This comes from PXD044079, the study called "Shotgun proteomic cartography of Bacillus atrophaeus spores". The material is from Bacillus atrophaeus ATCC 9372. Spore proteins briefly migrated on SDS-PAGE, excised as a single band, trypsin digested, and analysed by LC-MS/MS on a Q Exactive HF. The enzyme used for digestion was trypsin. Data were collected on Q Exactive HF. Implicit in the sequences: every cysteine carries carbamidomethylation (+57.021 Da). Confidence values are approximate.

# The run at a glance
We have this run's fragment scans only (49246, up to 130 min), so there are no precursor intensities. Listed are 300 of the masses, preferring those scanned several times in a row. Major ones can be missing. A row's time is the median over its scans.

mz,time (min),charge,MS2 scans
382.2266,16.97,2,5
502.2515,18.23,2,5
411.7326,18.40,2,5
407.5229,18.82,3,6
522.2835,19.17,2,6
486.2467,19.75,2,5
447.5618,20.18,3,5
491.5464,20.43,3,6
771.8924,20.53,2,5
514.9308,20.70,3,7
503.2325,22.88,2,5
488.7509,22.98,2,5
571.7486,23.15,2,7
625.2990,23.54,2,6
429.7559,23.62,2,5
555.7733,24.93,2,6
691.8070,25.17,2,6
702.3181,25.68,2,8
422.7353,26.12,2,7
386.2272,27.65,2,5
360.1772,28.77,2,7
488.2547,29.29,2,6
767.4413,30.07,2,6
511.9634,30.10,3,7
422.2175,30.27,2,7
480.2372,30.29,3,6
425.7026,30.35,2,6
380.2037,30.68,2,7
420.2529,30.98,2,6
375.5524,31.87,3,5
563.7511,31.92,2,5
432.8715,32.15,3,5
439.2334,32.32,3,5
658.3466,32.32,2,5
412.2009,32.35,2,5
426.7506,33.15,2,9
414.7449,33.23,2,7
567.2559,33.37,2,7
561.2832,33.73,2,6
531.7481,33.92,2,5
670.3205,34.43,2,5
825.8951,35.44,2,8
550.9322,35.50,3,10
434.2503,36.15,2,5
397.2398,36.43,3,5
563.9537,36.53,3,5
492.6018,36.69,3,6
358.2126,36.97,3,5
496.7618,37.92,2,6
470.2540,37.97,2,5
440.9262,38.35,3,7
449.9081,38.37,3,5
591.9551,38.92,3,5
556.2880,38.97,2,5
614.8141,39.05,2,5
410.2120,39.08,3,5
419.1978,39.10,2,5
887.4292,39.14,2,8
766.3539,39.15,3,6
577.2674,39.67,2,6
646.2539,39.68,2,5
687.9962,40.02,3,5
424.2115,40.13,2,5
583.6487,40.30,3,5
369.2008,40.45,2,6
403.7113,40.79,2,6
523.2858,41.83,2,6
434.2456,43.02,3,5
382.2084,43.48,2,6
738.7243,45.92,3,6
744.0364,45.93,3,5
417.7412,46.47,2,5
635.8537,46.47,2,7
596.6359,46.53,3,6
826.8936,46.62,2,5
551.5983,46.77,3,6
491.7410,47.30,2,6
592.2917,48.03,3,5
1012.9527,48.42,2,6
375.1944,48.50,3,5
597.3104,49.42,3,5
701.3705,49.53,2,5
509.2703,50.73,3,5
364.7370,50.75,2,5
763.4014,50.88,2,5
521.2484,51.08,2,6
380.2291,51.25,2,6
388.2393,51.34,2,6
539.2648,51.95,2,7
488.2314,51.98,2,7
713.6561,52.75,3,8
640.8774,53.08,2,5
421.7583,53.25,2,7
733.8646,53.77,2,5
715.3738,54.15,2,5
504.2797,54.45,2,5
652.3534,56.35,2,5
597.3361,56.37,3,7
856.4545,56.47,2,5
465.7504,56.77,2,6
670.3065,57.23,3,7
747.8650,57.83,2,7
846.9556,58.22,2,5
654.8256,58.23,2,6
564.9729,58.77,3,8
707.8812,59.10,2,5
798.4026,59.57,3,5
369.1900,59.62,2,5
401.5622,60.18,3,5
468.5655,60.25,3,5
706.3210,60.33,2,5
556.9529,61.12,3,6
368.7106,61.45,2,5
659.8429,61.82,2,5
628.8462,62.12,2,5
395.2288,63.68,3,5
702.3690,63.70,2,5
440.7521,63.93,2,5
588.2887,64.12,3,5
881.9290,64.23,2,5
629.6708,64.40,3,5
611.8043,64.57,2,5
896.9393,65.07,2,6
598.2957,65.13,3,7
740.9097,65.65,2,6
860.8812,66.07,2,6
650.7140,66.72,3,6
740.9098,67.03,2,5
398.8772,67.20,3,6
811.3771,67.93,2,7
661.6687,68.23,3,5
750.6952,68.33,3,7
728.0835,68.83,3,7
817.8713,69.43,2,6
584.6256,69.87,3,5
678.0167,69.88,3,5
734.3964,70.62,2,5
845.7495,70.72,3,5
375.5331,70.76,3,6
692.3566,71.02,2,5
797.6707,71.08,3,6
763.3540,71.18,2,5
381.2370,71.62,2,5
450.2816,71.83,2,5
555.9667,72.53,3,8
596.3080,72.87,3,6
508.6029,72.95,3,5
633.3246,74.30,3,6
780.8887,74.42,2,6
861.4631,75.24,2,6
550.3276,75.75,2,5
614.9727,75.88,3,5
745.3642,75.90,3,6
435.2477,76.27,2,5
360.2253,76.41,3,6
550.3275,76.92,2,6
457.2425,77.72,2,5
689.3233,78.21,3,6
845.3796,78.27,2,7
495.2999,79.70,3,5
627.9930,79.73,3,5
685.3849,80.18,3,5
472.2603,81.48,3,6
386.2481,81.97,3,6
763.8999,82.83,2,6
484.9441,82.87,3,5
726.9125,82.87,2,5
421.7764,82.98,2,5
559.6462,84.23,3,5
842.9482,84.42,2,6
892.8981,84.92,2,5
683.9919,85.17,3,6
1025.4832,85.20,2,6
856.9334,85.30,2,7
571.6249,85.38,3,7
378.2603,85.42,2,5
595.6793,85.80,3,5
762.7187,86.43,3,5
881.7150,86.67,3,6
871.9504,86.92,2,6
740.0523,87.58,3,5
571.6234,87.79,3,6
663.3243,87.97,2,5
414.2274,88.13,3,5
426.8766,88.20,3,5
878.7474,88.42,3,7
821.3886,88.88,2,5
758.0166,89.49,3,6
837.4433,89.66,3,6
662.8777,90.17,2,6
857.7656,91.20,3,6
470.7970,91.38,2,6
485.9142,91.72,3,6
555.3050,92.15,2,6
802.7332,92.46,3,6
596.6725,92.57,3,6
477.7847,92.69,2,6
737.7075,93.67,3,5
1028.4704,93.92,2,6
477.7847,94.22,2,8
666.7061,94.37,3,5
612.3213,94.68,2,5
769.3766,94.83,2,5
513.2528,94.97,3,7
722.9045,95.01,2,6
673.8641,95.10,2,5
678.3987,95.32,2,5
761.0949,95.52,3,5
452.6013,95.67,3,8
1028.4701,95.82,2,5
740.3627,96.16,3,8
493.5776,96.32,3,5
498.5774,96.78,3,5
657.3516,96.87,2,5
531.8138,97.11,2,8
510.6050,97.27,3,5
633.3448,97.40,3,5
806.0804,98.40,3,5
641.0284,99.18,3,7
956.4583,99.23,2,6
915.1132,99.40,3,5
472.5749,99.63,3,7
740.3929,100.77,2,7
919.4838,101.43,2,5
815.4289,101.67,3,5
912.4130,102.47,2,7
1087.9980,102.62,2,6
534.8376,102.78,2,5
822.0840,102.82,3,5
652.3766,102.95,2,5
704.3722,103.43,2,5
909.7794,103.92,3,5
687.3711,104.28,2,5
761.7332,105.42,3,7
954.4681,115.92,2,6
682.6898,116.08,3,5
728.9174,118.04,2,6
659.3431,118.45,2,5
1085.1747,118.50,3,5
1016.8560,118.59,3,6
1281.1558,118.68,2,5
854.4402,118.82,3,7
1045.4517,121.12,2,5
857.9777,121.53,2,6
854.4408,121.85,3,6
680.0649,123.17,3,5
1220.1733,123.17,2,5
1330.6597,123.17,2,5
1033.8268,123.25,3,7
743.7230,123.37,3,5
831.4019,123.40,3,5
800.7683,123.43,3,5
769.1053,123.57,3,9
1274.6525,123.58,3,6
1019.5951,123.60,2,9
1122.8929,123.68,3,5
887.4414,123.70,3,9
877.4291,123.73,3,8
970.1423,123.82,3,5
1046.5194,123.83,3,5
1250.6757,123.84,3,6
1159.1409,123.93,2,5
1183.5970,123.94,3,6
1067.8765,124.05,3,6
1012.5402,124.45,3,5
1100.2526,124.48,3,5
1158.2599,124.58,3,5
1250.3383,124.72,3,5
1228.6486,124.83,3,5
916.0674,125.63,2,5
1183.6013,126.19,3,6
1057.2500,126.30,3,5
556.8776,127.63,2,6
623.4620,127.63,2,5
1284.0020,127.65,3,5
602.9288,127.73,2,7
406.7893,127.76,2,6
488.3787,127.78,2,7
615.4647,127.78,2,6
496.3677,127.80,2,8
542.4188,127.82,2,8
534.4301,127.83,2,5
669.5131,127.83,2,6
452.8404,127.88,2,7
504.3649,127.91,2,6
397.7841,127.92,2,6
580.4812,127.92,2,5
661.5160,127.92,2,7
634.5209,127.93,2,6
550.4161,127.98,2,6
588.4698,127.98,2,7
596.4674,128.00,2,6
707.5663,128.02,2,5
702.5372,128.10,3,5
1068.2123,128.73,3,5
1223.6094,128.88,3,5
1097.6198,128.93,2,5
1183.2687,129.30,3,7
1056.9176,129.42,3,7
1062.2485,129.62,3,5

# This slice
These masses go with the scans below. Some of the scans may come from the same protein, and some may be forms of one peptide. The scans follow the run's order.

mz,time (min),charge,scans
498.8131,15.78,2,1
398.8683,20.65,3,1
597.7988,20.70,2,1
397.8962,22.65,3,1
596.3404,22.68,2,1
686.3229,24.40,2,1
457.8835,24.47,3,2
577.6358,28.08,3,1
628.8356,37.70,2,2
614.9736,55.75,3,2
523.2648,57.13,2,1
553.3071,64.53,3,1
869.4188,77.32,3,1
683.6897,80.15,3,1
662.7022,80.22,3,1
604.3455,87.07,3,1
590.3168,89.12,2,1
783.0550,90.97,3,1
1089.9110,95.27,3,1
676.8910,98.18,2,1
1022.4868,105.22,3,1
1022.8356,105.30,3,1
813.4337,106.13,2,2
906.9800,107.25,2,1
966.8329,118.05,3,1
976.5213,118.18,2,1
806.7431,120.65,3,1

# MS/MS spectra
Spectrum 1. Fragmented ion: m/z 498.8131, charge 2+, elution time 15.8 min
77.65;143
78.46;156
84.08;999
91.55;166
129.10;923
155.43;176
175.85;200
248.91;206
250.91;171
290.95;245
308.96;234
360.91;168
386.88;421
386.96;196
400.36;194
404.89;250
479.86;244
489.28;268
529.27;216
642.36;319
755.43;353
Peptide: KLILHASSK, probability 90%
From: Penicillin-binding protein 1 (BATR1942_02680, A0ABN3Z7L4)
Peak identities: 529.27 = y_5, 642.36 = y_6 +L, 755.43 = y_7 +I, 129.10 = y_1-H2O, 84.08 = imm. K-NH3

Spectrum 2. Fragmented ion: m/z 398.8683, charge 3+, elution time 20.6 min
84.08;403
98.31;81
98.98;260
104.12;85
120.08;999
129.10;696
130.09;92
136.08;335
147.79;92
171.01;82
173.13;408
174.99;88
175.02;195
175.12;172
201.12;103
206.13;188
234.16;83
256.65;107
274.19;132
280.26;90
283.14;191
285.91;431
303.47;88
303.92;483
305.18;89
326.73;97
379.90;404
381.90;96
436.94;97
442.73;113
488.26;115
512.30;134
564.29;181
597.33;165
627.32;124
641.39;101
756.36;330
Peptide: FYKEDTHVR, probability 99%
From: LexA repressor (lexA, A0ABM5LXG6)
Peak identities: 175.12 = y_1 +R, 274.19 = y_2 +V, 206.13 = y_3++ +H, 512.30 = y_4 +T, 256.65 = y_4++, 627.32 = y_5 +D, 756.36 = y_6 +E, 442.73 = y_7++ +K, 283.14 = a_2, 84.08 = imm. K-NH3, 120.08 = imm. F, 136.08 = imm. Y

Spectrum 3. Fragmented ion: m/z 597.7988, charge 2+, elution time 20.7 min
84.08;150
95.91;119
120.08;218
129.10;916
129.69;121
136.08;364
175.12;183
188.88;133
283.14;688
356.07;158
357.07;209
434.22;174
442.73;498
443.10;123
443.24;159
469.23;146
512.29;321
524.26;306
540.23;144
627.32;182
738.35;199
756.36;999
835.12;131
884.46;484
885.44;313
Same neutral mass as scan 2, in a different charge state and at about the same time. Shared peaks include scan 2's y_1, y_4, y_5, y_6 and y_7++.
Peptide: FYKEDTHVR, probability 99%
From: LexA repressor (lexA, A0ABM5LXG6)
Peak identities: 175.12 = y_1 +R, 512.29 = y_4 +THV, 627.32 = y_5 +D, 756.36 = y_6 +E, 884.46 = y_7 +K, 442.73 = y_7++, 524.26 = y_8++ +Y, 738.35 = y_6-H2O, 434.22 = y_7-NH3++, 283.14 = a_2, 84.08 = imm. K-NH3, 120.08 = imm. F, 136.08 = imm. Y

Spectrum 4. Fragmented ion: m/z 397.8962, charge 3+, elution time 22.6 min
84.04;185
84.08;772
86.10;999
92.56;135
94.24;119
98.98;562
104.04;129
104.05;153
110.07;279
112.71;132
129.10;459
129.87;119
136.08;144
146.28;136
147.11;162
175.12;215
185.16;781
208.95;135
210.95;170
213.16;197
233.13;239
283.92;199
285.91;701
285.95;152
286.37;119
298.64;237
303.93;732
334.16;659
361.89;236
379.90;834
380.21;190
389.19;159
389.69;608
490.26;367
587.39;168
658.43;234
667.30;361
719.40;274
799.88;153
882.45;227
Peptide: IVPYNTQTKK, probability 90%
From: Penicillin-binding protein 1 (BATR1942_02680, A0ABN3Z7L4)
Peak identities: 147.11 = y_1 +K, 719.40 = y_6, 490.26 = y_8++ +PY, 213.16 = b_2 +IV, 129.10 = y_1-H2O, 185.16 = a_2, 84.04 = imm. Q-NH3, 84.08 = imm. K-NH3, 86.10 = imm. L/I, 136.08 = imm. Y

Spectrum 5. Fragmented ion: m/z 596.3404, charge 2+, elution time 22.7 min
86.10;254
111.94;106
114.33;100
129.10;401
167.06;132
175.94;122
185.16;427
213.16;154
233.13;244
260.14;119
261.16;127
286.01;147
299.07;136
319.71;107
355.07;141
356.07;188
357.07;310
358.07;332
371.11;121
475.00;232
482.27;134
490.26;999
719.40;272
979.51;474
The same neutral mass as scan 4, at another charge and at about the same time. Recurring here: scan 4's b_2, y_6 and y_8++.
Peptide: IVPYNTQTKK, probability 60%
From: Penicillin-binding protein 1 (BATR1942_02680, A0ABN3Z7L4), if the peptide is right
Peak identities: 719.40 = y_6, 979.51 = y_8 +PY, 490.26 = y_8++, 213.16 = b_2 +IV, 129.10 = y_1-H2O, 185.16 = a_2, 86.10 = imm. L/I

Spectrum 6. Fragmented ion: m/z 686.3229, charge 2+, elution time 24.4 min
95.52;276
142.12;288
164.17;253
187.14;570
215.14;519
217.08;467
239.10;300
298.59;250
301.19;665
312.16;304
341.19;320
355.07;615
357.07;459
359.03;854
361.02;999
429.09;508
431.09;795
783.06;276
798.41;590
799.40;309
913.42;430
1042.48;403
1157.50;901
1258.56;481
Peptide: ITDEDGETVAGHK, probability 99%
From: Penicillin-binding protein 1 (BATR1942_02680, A0ABN3Z7L4)
Peak identities: 341.19 = y_3 +GHK, 798.41 = y_8, 913.42 = y_9 +D, 1042.48 = y_10 +E, 1157.50 = y_11 +D, 1258.56 = y_12 +T, 215.14 = b_2 +IT, 312.16 = b_3-H2O, 187.14 = a_2

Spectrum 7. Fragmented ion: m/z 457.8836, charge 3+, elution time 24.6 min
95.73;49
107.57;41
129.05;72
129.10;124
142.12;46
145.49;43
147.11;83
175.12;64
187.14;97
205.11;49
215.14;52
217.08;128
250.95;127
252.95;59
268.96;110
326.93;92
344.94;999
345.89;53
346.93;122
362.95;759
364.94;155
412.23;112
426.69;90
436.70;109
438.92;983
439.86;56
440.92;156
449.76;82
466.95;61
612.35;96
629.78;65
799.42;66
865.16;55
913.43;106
Peptide: ITDEDGETVAGHK, probability 90%
From: Penicillin-binding protein 1 (BATR1942_02680, A0ABN3Z7L4)
Peak identities: 147.11 = y_1 +K, 412.23 = y_4 +AGH, 612.35 = y_6 +TV, 913.43 = y_9 +DGE, 629.78 = y_12++ +TDE, 215.14 = b_2 +IT, 129.10 = y_1-H2O, 187.14 = a_2

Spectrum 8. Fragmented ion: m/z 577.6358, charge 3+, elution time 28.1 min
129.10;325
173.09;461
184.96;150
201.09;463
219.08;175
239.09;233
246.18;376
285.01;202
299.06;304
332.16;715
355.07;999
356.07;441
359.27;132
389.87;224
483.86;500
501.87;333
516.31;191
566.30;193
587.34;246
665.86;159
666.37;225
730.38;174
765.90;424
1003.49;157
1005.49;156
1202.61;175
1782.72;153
Peptide: AEAEKAKGETEAEVIR, probability 90%
From: Flotillin-like protein (BATR1942_13320, A0ABM5M099)
Peak identities: 516.31 = y_4, 587.34 = y_5 +A, 1003.49 = y_9, 566.30 = y_10++ +K, 665.86 = y_12++ +KA, 730.38 = y_13++ +E, 765.90 = y_14++ +A, 201.09 = b_2 +AE, 173.09 = a_2, 666.37 = y_12++ M+1

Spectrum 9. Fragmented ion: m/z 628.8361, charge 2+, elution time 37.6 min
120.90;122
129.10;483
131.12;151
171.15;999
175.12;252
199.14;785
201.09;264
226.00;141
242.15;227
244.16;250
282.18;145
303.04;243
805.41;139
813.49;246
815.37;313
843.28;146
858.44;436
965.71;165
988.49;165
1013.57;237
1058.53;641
Peptide: VVAEGGSYLHPK, probability 90%
From: Two-component response regulator (BATR1942_15640, A0ABM5M1N6)
Peak identities: 244.16 = y_2 +PK, 858.44 = y_8, 1058.53 = y_10 +AE, 199.14 = b_2 +VV, 129.10 = y_1-H2O, 171.15 = a_2, 201.09 = internal AE

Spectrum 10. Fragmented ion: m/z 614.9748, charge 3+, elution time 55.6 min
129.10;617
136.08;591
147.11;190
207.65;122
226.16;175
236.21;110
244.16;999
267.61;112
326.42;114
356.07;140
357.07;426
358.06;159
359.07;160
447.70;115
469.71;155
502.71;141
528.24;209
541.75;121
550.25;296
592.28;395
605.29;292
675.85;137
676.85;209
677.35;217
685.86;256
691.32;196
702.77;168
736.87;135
Peptide: unknown

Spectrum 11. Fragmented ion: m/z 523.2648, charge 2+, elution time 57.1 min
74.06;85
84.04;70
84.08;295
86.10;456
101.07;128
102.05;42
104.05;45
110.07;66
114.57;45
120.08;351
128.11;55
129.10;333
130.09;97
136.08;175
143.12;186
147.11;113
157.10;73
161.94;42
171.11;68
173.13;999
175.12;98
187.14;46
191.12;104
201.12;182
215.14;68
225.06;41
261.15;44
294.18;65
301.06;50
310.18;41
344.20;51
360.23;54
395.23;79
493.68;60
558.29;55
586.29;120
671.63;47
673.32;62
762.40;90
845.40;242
Peptide: TVTADYTFK, probability 99%
From: Penicillin-binding protein 1 (BATR1942_02680, A0ABN3Z7L4)
Peak identities: 147.11 = y_1 +K, 294.18 = y_2 +F, 395.23 = y_3 +T, 558.29 = y_4 +Y, 673.32 = y_5 +D, 845.40 = y_7 +TA, 201.12 = b_2 +TV, 129.10 = y_1-H2O, 130.09 = y_1-NH3, 74.06 = a_1, 173.13 = a_2, 84.08 = imm. K-NH3, 120.08 = imm. F, 136.08 = imm. Y

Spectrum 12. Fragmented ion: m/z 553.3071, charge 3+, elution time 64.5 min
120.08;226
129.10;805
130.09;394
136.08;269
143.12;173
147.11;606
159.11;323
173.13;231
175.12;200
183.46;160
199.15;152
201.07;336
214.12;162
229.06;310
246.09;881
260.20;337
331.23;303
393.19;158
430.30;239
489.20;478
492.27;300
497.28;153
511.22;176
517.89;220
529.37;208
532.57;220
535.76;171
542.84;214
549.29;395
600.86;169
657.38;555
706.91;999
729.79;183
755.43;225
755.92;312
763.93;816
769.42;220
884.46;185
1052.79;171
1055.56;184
Peptide: MNVNDRTQAVVVAIK, probability 99%
From: Two-component response regulator (BATR1942_15640, A0ABM5M1N6)
Peak identities: 147.11 = y_1 +K, 260.20 = y_2 +I, 331.23 = y_3 +A, 430.30 = y_4 +V, 529.37 = y_5 +V, 542.84 = y_10++, 657.38 = y_12++ +ND, 706.91 = y_13++ +V, 763.93 = y_14++ +N, 246.09 = b_2 +MN, 129.10 = y_1-H2O, 130.09 = y_1-NH3, 229.06 = b_2-NH3, 199.15 = internal VV, 214.12 = internal NV

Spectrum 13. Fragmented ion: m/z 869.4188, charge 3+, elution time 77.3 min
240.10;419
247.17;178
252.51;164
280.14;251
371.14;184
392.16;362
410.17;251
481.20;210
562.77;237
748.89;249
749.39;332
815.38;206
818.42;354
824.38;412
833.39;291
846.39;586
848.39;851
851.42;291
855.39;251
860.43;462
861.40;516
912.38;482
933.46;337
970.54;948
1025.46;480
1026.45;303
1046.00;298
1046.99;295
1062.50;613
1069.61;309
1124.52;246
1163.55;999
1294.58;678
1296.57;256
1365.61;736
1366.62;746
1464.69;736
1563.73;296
Peptide: QQSTANNGEIVVAMTEDDEATVKR, probability 90%
From: LexA repressor (lexA, A0ABM5LXG6)
Peak identities: 818.42 = y_7, 933.46 = y_8 +D, 1062.50 = y_9 +E, 1163.55 = y_10 +T, 1294.58 = y_11 +M, 1365.61 = y_12 +A, 1464.69 = y_13 +V, 1046.00 = y_19++, 240.10 = b_2-NH3, 912.38 = b_9-H2O, 1025.46 = b_10-H2O, 1026.45 = b_10-NH3, 1124.52 = b_11-H2O, 1366.62 = y_12 M+1

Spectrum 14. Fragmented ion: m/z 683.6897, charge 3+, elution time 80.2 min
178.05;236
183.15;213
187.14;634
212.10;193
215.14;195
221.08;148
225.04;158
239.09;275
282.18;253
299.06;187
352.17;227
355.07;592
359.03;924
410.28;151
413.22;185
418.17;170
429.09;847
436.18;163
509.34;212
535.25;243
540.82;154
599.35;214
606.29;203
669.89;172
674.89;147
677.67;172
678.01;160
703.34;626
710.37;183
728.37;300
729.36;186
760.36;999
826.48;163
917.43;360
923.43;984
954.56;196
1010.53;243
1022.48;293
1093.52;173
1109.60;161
Peptide: QPGSTFKPLAVYGPAMQEK, probability 90%
From: Penicillin-binding protein 1 (BATR1942_02680, A0ABN3Z7L4)
Peak identities: 535.25 = y_4, 606.29 = y_5 +A, 703.34 = y_6 +P, 352.17 = y_6++, 760.36 = y_7 +G, 923.43 = y_8 +Y, 1022.48 = y_9 +V, 1093.52 = y_10 +A, 728.37 = b_7-H2O, 729.36 = b_7-NH3, 413.22 = b_8-H2O++, 1010.53 = b_10-NH3, 1109.60 = b_11-NH3, 678.01 = p-NH3+++, 282.18 = internal PLA, 410.28 = internal KPLA

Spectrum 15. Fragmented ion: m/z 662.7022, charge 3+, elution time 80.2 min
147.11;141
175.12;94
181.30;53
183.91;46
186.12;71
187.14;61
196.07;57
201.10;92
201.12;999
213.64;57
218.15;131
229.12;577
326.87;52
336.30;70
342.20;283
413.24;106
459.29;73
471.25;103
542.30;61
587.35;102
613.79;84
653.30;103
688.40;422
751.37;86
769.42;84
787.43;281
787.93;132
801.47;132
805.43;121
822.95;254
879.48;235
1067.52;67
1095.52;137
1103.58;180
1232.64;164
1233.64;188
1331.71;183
Peptide: DILAGGKVEGGSTITQQLAK, probability 99%
From: Penicillin-binding protein 1 (BATR1942_02680, A0ABN3Z7L4)
Peak identities: 147.11 = y_1 +K, 218.15 = y_2 +A, 459.29 = y_4 +QL, 587.35 = y_5 +Q, 688.40 = y_6 +T, 801.47 = y_7 +I, 1232.64 = y_12, 1331.71 = y_13 +V, 787.43 = y_16++ +GGK, 822.95 = y_17++ +A, 879.48 = y_18++ +L, 229.12 = b_2 +DI, 342.20 = b_3 +L, 413.24 = b_4 +A, 1067.52 = b_12-NH3, 201.12 = a_2, 186.12 = internal GK, 471.25 = internal ITQQ, 1233.64 = y_12 M+1

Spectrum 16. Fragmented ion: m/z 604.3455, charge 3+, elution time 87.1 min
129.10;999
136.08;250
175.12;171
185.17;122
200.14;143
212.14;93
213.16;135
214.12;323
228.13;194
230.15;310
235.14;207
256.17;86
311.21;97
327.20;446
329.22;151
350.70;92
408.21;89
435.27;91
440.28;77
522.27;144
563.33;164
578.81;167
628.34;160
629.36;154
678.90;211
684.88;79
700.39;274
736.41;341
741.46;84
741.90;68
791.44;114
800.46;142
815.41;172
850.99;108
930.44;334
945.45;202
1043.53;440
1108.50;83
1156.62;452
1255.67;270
Peptide: TKVNIVIIDDHQLFR, probability 99%
From: Two-component response regulator (BATR1942_15640, A0ABM5M1N6)
Peak identities: 175.12 = y_1 +R, 435.27 = y_3 +LF, 563.33 = y_4 +Q, 700.39 = y_5 +H, 350.70 = y_5++, 815.41 = y_6 +D, 408.21 = y_6++, 930.44 = y_7 +D, 1043.53 = y_8 +I, 522.27 = y_8++, 1156.62 = y_9 +I, 578.81 = y_9++, 1255.67 = y_10 +V, 628.34 = y_10++, 684.88 = y_11++ +I, 741.90 = y_12++ +N, 791.44 = y_13++ +V, 230.15 = b_2 +TK, 329.22 = b_3 +V, 212.14 = b_2-H2O, 311.21 = b_3-H2O, 736.41 = b_13-H2O++, 185.17 = internal IV-CO, 200.14 = internal NI-CO, 213.16 = internal IV, 214.12 = internal VN, 228.13 = internal NI, 327.20 = internal VNI, 440.28 = internal NIVI

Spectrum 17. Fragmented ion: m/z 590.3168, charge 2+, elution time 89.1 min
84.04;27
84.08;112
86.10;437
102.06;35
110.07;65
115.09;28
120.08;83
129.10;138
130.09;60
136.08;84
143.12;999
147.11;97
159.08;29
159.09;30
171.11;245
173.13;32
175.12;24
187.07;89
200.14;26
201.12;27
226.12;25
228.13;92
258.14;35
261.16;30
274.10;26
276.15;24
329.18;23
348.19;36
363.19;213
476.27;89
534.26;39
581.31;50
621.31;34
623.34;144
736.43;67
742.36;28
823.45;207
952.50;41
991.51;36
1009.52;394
Peptide: GIGESLFISEK, probability 99%
From: Two-component response regulator (BATR1942_15640, A0ABM5M1N6)
Peak identities: 147.11 = y_1 +K, 276.15 = y_2 +E, 363.19 = y_3 +S, 476.27 = y_4 +I, 623.34 = y_5 +F, 736.43 = y_6 +L, 823.45 = y_7 +S, 952.50 = y_8 +E, 1009.52 = y_9 +G, 171.11 = b_2 +GI, 228.13 = b_3 +G, 129.10 = y_1-H2O, 130.09 = y_1-NH3, 258.14 = y_2-H2O, 991.51 = y_9-H2O, 143.12 = a_2, 200.14 = a_3, 581.31 = p-H2O++, 159.08 = internal GE-CO, 173.13 = internal SL-CO, 187.07 = internal GE, 201.12 = internal SL, 261.16 = internal LF, 274.10 = internal GES, 348.19 = internal SLF, 84.04 = imm. E-H2O, 84.08 = imm. K-NH3, 86.10 = imm. L/I, 102.06 = imm. E, 120.08 = imm. F

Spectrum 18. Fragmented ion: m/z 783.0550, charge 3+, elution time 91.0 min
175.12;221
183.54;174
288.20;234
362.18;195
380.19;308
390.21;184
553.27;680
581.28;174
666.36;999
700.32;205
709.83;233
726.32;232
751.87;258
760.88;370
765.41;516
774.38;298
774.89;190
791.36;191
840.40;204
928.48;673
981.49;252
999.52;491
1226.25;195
Peptide: no peptide assigned

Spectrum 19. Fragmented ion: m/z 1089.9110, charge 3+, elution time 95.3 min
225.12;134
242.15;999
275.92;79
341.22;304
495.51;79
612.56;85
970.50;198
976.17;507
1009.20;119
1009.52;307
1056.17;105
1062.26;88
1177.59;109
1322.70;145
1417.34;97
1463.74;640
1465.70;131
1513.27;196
Peptide: QLVELYPESKVIILSIHDDEN[Deamidated]YVTHALK, probability 50%; else QLVELYPESKVIILSIHDDENYVTHALK via the M+1 peak, probability 10%
A deamidated peptide is hard to tell from a heavier isotope of the unmodified one.
From: Two-component response regulator (BATR1942_15640, A0ABM5M1N6), if the peptide is right
Peak identities (top candidate): 1009.52 = y_26+++, 242.15 = b_2 +QL, 341.22 = b_3 +V, 225.12 = b_2-NH3

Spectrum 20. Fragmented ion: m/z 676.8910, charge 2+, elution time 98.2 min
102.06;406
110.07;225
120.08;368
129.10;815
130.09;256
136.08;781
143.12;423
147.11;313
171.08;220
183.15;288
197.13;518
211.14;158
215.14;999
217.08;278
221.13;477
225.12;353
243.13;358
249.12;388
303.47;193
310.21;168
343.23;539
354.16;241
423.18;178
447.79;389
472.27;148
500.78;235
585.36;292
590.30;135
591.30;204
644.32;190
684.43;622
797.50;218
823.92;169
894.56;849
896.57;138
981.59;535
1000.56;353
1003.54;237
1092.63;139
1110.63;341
Peptide: ELESPIVLEPVK, probability 90%
From: Penicillin-binding protein 1 (BATR1942_02680, A0ABN3Z7L4)
Peak identities: 147.11 = y_1 +K, 343.23 = y_3 +PV, 472.27 = y_4 +E, 585.36 = y_5 +L, 684.43 = y_6 +V, 797.50 = y_7 +I, 894.56 = y_8 +P, 447.79 = y_8++, 981.59 = y_9 +S, 1110.63 = y_10 +E, 243.13 = b_2 +EL, 129.10 = y_1-H2O, 130.09 = y_1-NH3, 1092.63 = y_10-H2O, 225.12 = b_2-H2O, 354.16 = b_3-H2O, 102.06 = a_1, 215.14 = a_2, 183.15 = internal PI-CO, 197.13 = internal PV, 211.14 = internal PI, 217.08 = internal ES, 310.21 = internal PIV

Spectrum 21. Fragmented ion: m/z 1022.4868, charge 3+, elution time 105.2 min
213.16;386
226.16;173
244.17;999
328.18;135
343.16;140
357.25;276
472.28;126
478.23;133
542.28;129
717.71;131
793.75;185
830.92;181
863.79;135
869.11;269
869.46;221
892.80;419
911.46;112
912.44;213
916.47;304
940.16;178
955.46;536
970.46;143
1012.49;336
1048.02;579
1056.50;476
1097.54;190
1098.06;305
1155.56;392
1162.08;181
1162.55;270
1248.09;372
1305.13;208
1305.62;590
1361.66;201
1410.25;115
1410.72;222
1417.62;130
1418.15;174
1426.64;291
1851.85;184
Peptide: IVDQN[Deamidated]GDEVASLYTENREPVTFDDIPK, probability 80%; else IVDQNGDEVASLYTENREPVTFDDIPK via the M+1 peak, probability 5%
A deamidated peptide is hard to tell from a heavier isotope of the unmodified one.
From: Penicillin-binding protein 1 (BATR1942_02680, A0ABN3Z7L4)
Peak identities (top candidate): 244.17 = y_2 +PK, 357.25 = y_3 +I, 472.28 = y_4 +D, 830.92 = y_14++, 912.44 = y_15++ +Y, 1012.49 = y_17++ +SL, 1048.02 = y_18++ +A, 1097.54 = y_19++ +V, 1162.08 = y_20++ +E, 1248.09 = y_22++ +GD, 1305.62 = y_23++ +N[Deamidated], 213.16 = b_2 +IV, 328.18 = b_3 +D, 226.16 = y_2-H2O, 916.47 = y_8-H2O, 1418.15 = y_25-H2O++, 343.16 = internal VDQ, 1098.06 = y_19++ M+1

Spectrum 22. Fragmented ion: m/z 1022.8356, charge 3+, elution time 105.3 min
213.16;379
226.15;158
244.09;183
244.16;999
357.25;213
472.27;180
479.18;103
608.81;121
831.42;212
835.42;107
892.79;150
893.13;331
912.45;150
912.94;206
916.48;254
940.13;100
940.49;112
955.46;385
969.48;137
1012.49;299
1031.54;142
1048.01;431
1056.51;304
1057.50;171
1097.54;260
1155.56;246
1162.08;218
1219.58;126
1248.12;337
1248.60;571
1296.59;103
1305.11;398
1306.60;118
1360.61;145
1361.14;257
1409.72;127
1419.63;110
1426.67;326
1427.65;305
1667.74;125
Peptide: IVDQNGDEVASLYTENREPVTFDDIPK via the M+2 peak, probability 98%
From: Penicillin-binding protein 1 (BATR1942_02680, A0ABN3Z7L4)
Peak identities: 244.16 = y_2 +PK, 357.25 = y_3 +I, 472.27 = y_4 +D, 835.42 = y_7 +TFD, 1031.54 = y_9 +PV, 912.45 = y_15++, 1012.49 = y_17++ +SL, 1048.01 = y_18++ +A, 1097.54 = y_19++ +V, 1162.08 = y_20++ +E, 1219.58 = y_21++ +D, 1248.12 = y_22++ +G, 1305.11 = y_23++ +N, 1426.67 = y_25++ +DQ, 213.16 = b_2 +IV, 226.15 = y_2-H2O, 916.48 = y_8-H2O, 1296.59 = y_23-NH3++, 1360.61 = y_24-NH3++, 1057.50 = b_19-NH3++, 244.09 = internal DQ, 479.18 = internal TFDD

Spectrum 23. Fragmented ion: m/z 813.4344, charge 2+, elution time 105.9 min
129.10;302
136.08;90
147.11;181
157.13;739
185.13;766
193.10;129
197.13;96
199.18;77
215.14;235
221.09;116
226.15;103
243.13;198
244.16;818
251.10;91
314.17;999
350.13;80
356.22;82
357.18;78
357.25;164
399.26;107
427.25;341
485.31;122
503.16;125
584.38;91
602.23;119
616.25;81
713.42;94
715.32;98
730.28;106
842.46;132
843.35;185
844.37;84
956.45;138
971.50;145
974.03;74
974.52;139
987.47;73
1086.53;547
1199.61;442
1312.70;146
Peptide: AIEILDEEEVQIPK, probability 99%
From: LexA repressor (lexA, A0ABM5LXG6)
Peak identities: 147.11 = y_1 +K, 244.16 = y_2 +P, 357.25 = y_3 +I, 485.31 = y_4 +Q, 584.38 = y_5 +V, 713.42 = y_6 +E, 842.46 = y_7 +E, 971.50 = y_8 +E, 1086.53 = y_9 +D, 1199.61 = y_10 +L, 1312.70 = y_11 +I, 185.13 = b_2 +AI, 314.17 = b_3 +E, 427.25 = b_4 +I, 129.10 = y_1-H2O, 226.15 = y_2-H2O, 157.13 = a_2, 399.26 = a_4, 215.14 = internal IE-CO, 243.13 = internal IE, 356.22 = internal IEI, 357.18 = internal EVQ, 503.16 = internal DEEE

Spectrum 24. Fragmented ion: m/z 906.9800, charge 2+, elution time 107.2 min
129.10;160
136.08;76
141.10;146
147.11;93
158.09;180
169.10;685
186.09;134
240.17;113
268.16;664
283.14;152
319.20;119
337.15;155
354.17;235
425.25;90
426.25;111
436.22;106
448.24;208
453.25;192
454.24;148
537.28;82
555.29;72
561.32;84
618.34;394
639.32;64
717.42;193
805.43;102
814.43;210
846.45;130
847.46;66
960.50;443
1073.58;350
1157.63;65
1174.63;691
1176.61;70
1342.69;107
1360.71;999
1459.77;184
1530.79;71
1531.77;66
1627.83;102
Peptide: NAPAVWTLNEVGIETAK, probability 99%
From: Penicillin-binding protein 1 (BATR1942_02680, A0ABN3Z7L4)
Peak identities: 147.11 = y_1 +K, 319.20 = y_3 +TA, 448.24 = y_4 +E, 561.32 = y_5 +I, 618.34 = y_6 +G, 717.42 = y_7 +V, 846.45 = y_8 +E, 960.50 = y_9 +N, 1073.58 = y_10 +L, 1174.63 = y_11 +T, 1360.71 = y_12 +W, 1459.77 = y_13 +V, 1530.79 = y_14 +A, 814.43 = y_15++ +P, 186.09 = b_2 +NA, 283.14 = b_3 +P, 354.17 = b_4 +A, 453.25 = b_5 +V, 639.32 = b_6 +W, 129.10 = y_1-H2O, 1157.63 = y_11-NH3, 1342.69 = y_12-H2O, 805.43 = y_15-H2O++, 337.15 = b_4-NH3, 436.22 = b_5-NH3, 158.09 = a_2, 425.25 = a_5, 141.10 = internal AP-CO, 169.10 = internal AP, 268.16 = internal PAV, 454.24 = internal PAVW, 555.29 = internal PAVWT

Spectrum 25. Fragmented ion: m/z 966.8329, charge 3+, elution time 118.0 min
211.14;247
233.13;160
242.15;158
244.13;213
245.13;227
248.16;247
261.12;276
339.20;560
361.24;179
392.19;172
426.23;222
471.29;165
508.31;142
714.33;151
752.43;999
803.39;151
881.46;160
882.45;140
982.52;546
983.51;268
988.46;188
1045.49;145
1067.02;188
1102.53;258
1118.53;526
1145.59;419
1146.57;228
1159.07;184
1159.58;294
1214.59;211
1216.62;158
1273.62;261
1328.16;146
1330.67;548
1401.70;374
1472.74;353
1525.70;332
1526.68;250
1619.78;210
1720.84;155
Peptide: GVSPLQLAGAFHTFAAGGAYTEPFFITK, probability 99%
From: Penicillin-binding protein 1 (BATR1942_02680, A0ABN3Z7L4)
Peak identities: 248.16 = y_2 +TK, 361.24 = y_3 +I, 508.31 = y_4 +F, 752.43 = y_6 +PF, 881.46 = y_7 +E, 982.52 = y_8 +T, 1145.59 = y_9 +Y, 1216.62 = y_10 +A, 1273.62 = y_11 +G, 1330.67 = y_12 +G, 1401.70 = y_13 +A, 1472.74 = y_14 +A, 1619.78 = y_15 +F, 1720.84 = y_16 +T, 1067.02 = y_20++, 1102.53 = y_21++ +A, 1159.07 = y_22++ +L, 1328.16 = y_25++ +PLQ, 244.13 = b_3 +GVS, 1214.59 = y_23-NH3++, 211.14 = internal PL, 242.15 = internal LQ, 245.13 = internal PF, 339.20 = internal PLQ, 392.19 = internal PFF, 426.23 = internal SPLQ, 1159.58 = y_22++ M+1

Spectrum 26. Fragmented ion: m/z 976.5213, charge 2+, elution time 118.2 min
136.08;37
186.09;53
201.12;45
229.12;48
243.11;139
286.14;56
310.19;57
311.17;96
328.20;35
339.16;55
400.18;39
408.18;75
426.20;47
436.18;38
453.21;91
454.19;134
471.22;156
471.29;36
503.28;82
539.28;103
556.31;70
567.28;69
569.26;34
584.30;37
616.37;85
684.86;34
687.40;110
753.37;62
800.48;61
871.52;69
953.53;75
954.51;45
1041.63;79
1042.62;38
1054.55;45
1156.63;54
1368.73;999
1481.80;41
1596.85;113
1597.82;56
Peptide: ANGIDIPDDGLALALGGLEK, probability 98%
From: Penicillin-binding protein 1 (BATR1942_02680, A0ABN3Z7L4)
Peak identities: 503.28 = y_5, 616.37 = y_6 +L, 687.40 = y_7 +A, 800.48 = y_8 +L, 871.52 = y_9 +A, 1041.63 = y_11 +GL, 1368.73 = y_14 +PDD, 684.86 = y_14++, 1481.80 = y_15 +I, 1596.85 = y_16 +D, 186.09 = b_2 +AN, 243.11 = b_3 +G, 471.22 = b_5 +ID, 584.30 = b_6 +I, 339.16 = b_4-NH3, 453.21 = b_5-H2O, 454.19 = b_5-NH3, 567.28 = b_6-NH3, 556.31 = a_6, 201.12 = internal ID-CO, 229.12 = internal ID, 286.14 = internal GID, 400.18 = internal NGID, 569.26 = internal PDDGLA

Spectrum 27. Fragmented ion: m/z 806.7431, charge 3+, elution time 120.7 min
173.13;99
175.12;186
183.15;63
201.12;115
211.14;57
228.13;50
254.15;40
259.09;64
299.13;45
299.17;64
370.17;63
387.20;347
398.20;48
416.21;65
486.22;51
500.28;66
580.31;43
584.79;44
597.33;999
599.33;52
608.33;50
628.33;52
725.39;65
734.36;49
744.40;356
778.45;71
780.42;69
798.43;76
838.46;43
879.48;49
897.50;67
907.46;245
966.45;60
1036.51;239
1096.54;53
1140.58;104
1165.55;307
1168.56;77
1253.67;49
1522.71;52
Peptide: VTAGSPITAVENIEEYFPLPDR, probability 99%
From: LexA repressor (lexA, A0ABM5LXG6)
Peak identities: 175.12 = y_1 +R, 387.20 = y_3 +PD, 500.28 = y_4 +L, 597.33 = y_5 +P, 299.17 = y_5++, 744.40 = y_6 +F, 907.46 = y_7 +Y, 1036.51 = y_8 +E, 1165.55 = y_9 +E, 201.12 = b_2 +VT, 416.21 = b_5 +AGS, 798.43 = b_9, 897.50 = b_10 +V, 1140.58 = b_12 +EN, 1253.67 = b_13 +I, 370.17 = y_3-NH3, 580.31 = y_5-NH3, 254.15 = b_3-H2O, 398.20 = b_5-H2O, 780.42 = b_9-H2O, 173.13 = a_2, 183.15 = internal PI-CO, 211.14 = internal PI, 228.13 = internal NI, 259.09 = internal EE, 486.22 = internal ENIE

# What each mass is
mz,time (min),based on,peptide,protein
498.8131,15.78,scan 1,KLILHASSK,Penicillin-binding protein 1 (A0ABN3Z7L4)
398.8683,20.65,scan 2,FYKEDTHVR,lexA
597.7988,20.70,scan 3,FYKEDTHVR,lexA
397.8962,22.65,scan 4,IVPYNTQTKK,Penicillin-binding protein 1 (A0ABN3Z7L4)
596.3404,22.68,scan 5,IVPYNTQTKK (uncertain),"Penicillin-binding protein 1 (A0ABN3Z7L4), if the peptide is right"
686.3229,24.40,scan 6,ITDEDGETVAGHK,Penicillin-binding protein 1 (A0ABN3Z7L4)
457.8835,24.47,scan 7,ITDEDGETVAGHK,Penicillin-binding protein 1 (A0ABN3Z7L4)
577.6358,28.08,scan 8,AEAEKAKGETEAEVIR,Flotillin-like protein (A0ABM5M099)
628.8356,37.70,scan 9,VVAEGGSYLHPK,Two-component response regulator (A0ABM5M1N6)
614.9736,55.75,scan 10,unknown,-
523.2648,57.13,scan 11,TVTADYTFK,Penicillin-binding protein 1 (A0ABN3Z7L4)
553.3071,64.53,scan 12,MNVNDRTQAVVVAIK,Two-component response regulator (A0ABM5M1N6)
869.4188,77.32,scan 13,QQSTANNGEIVVAMTEDDEATVKR,lexA
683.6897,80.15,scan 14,QPGSTFKPLAVYGPAMQEK,Penicillin-binding protein 1 (A0ABN3Z7L4)
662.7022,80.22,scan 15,DILAGGKVEGGSTITQQLAK,Penicillin-binding protein 1 (A0ABN3Z7L4)
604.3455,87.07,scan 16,TKVNIVIIDDHQLFR,Two-component response regulator (A0ABM5M1N6)
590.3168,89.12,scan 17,GIGESLFISEK,Two-component response regulator (A0ABM5M1N6)
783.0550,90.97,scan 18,unknown,-
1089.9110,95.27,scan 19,QLVELYPESKVIILSIHDDEN[Deamidated]YVTHALK (only a guess),"Two-component response regulator (A0ABM5M1N6), if the peptide is right"
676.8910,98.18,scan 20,ELESPIVLEPVK,Penicillin-binding protein 1 (A0ABN3Z7L4)
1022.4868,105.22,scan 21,IVDQN[Deamidated]GDEVASLYTENREPVTFDDIPK (uncertain),Penicillin-binding protein 1 (A0ABN3Z7L4)
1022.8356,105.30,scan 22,IVDQNGDEVASLYTENREPVTFDDIPK via the M+2 peak,Penicillin-binding protein 1 (A0ABN3Z7L4)
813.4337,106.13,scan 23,AIEILDEEEVQIPK,lexA
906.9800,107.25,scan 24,NAPAVWTLNEVGIETAK,Penicillin-binding protein 1 (A0ABN3Z7L4)
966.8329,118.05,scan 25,GVSPLQLAGAFHTFAAGGAYTEPFFITK,Penicillin-binding protein 1 (A0ABN3Z7L4)
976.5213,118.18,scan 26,ANGIDIPDDGLALALGGLEK,Penicillin-binding protein 1 (A0ABN3Z7L4)
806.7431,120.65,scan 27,VTAGSPITAVENIEEYFPLPDR,lexA

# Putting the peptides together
- Scans 1, 4, 6, 7, 11, 14, 15, 20, 21, 22, 24, 25 and 26: 11 peptides of Penicillin-binding protein 1 (BATR1942_02680, A0ABN3Z7L4). These scans cover residues 41-76, 108-127, 355-373, 415-431, 436-496, 611-631 and 689-698 of its 713 residues. Scan 5 may belong here too.
- Scans 2, 3, 13, 23 and 27: 4 peptides of LexA repressor (lexA, A0ABM5LXG6). These scans cover residues 65-78, 90-111 and 144-176 of its 206 residues.
- Scans 9, 12, 16 and 17: 4 peptides of Two-component response regulator (BATR1942_15640, A0ABM5M1N6). These scans cover residues 2-16, 119-130, 185-195 and 208-222 of its 229 residues. Scan 19 may belong here too.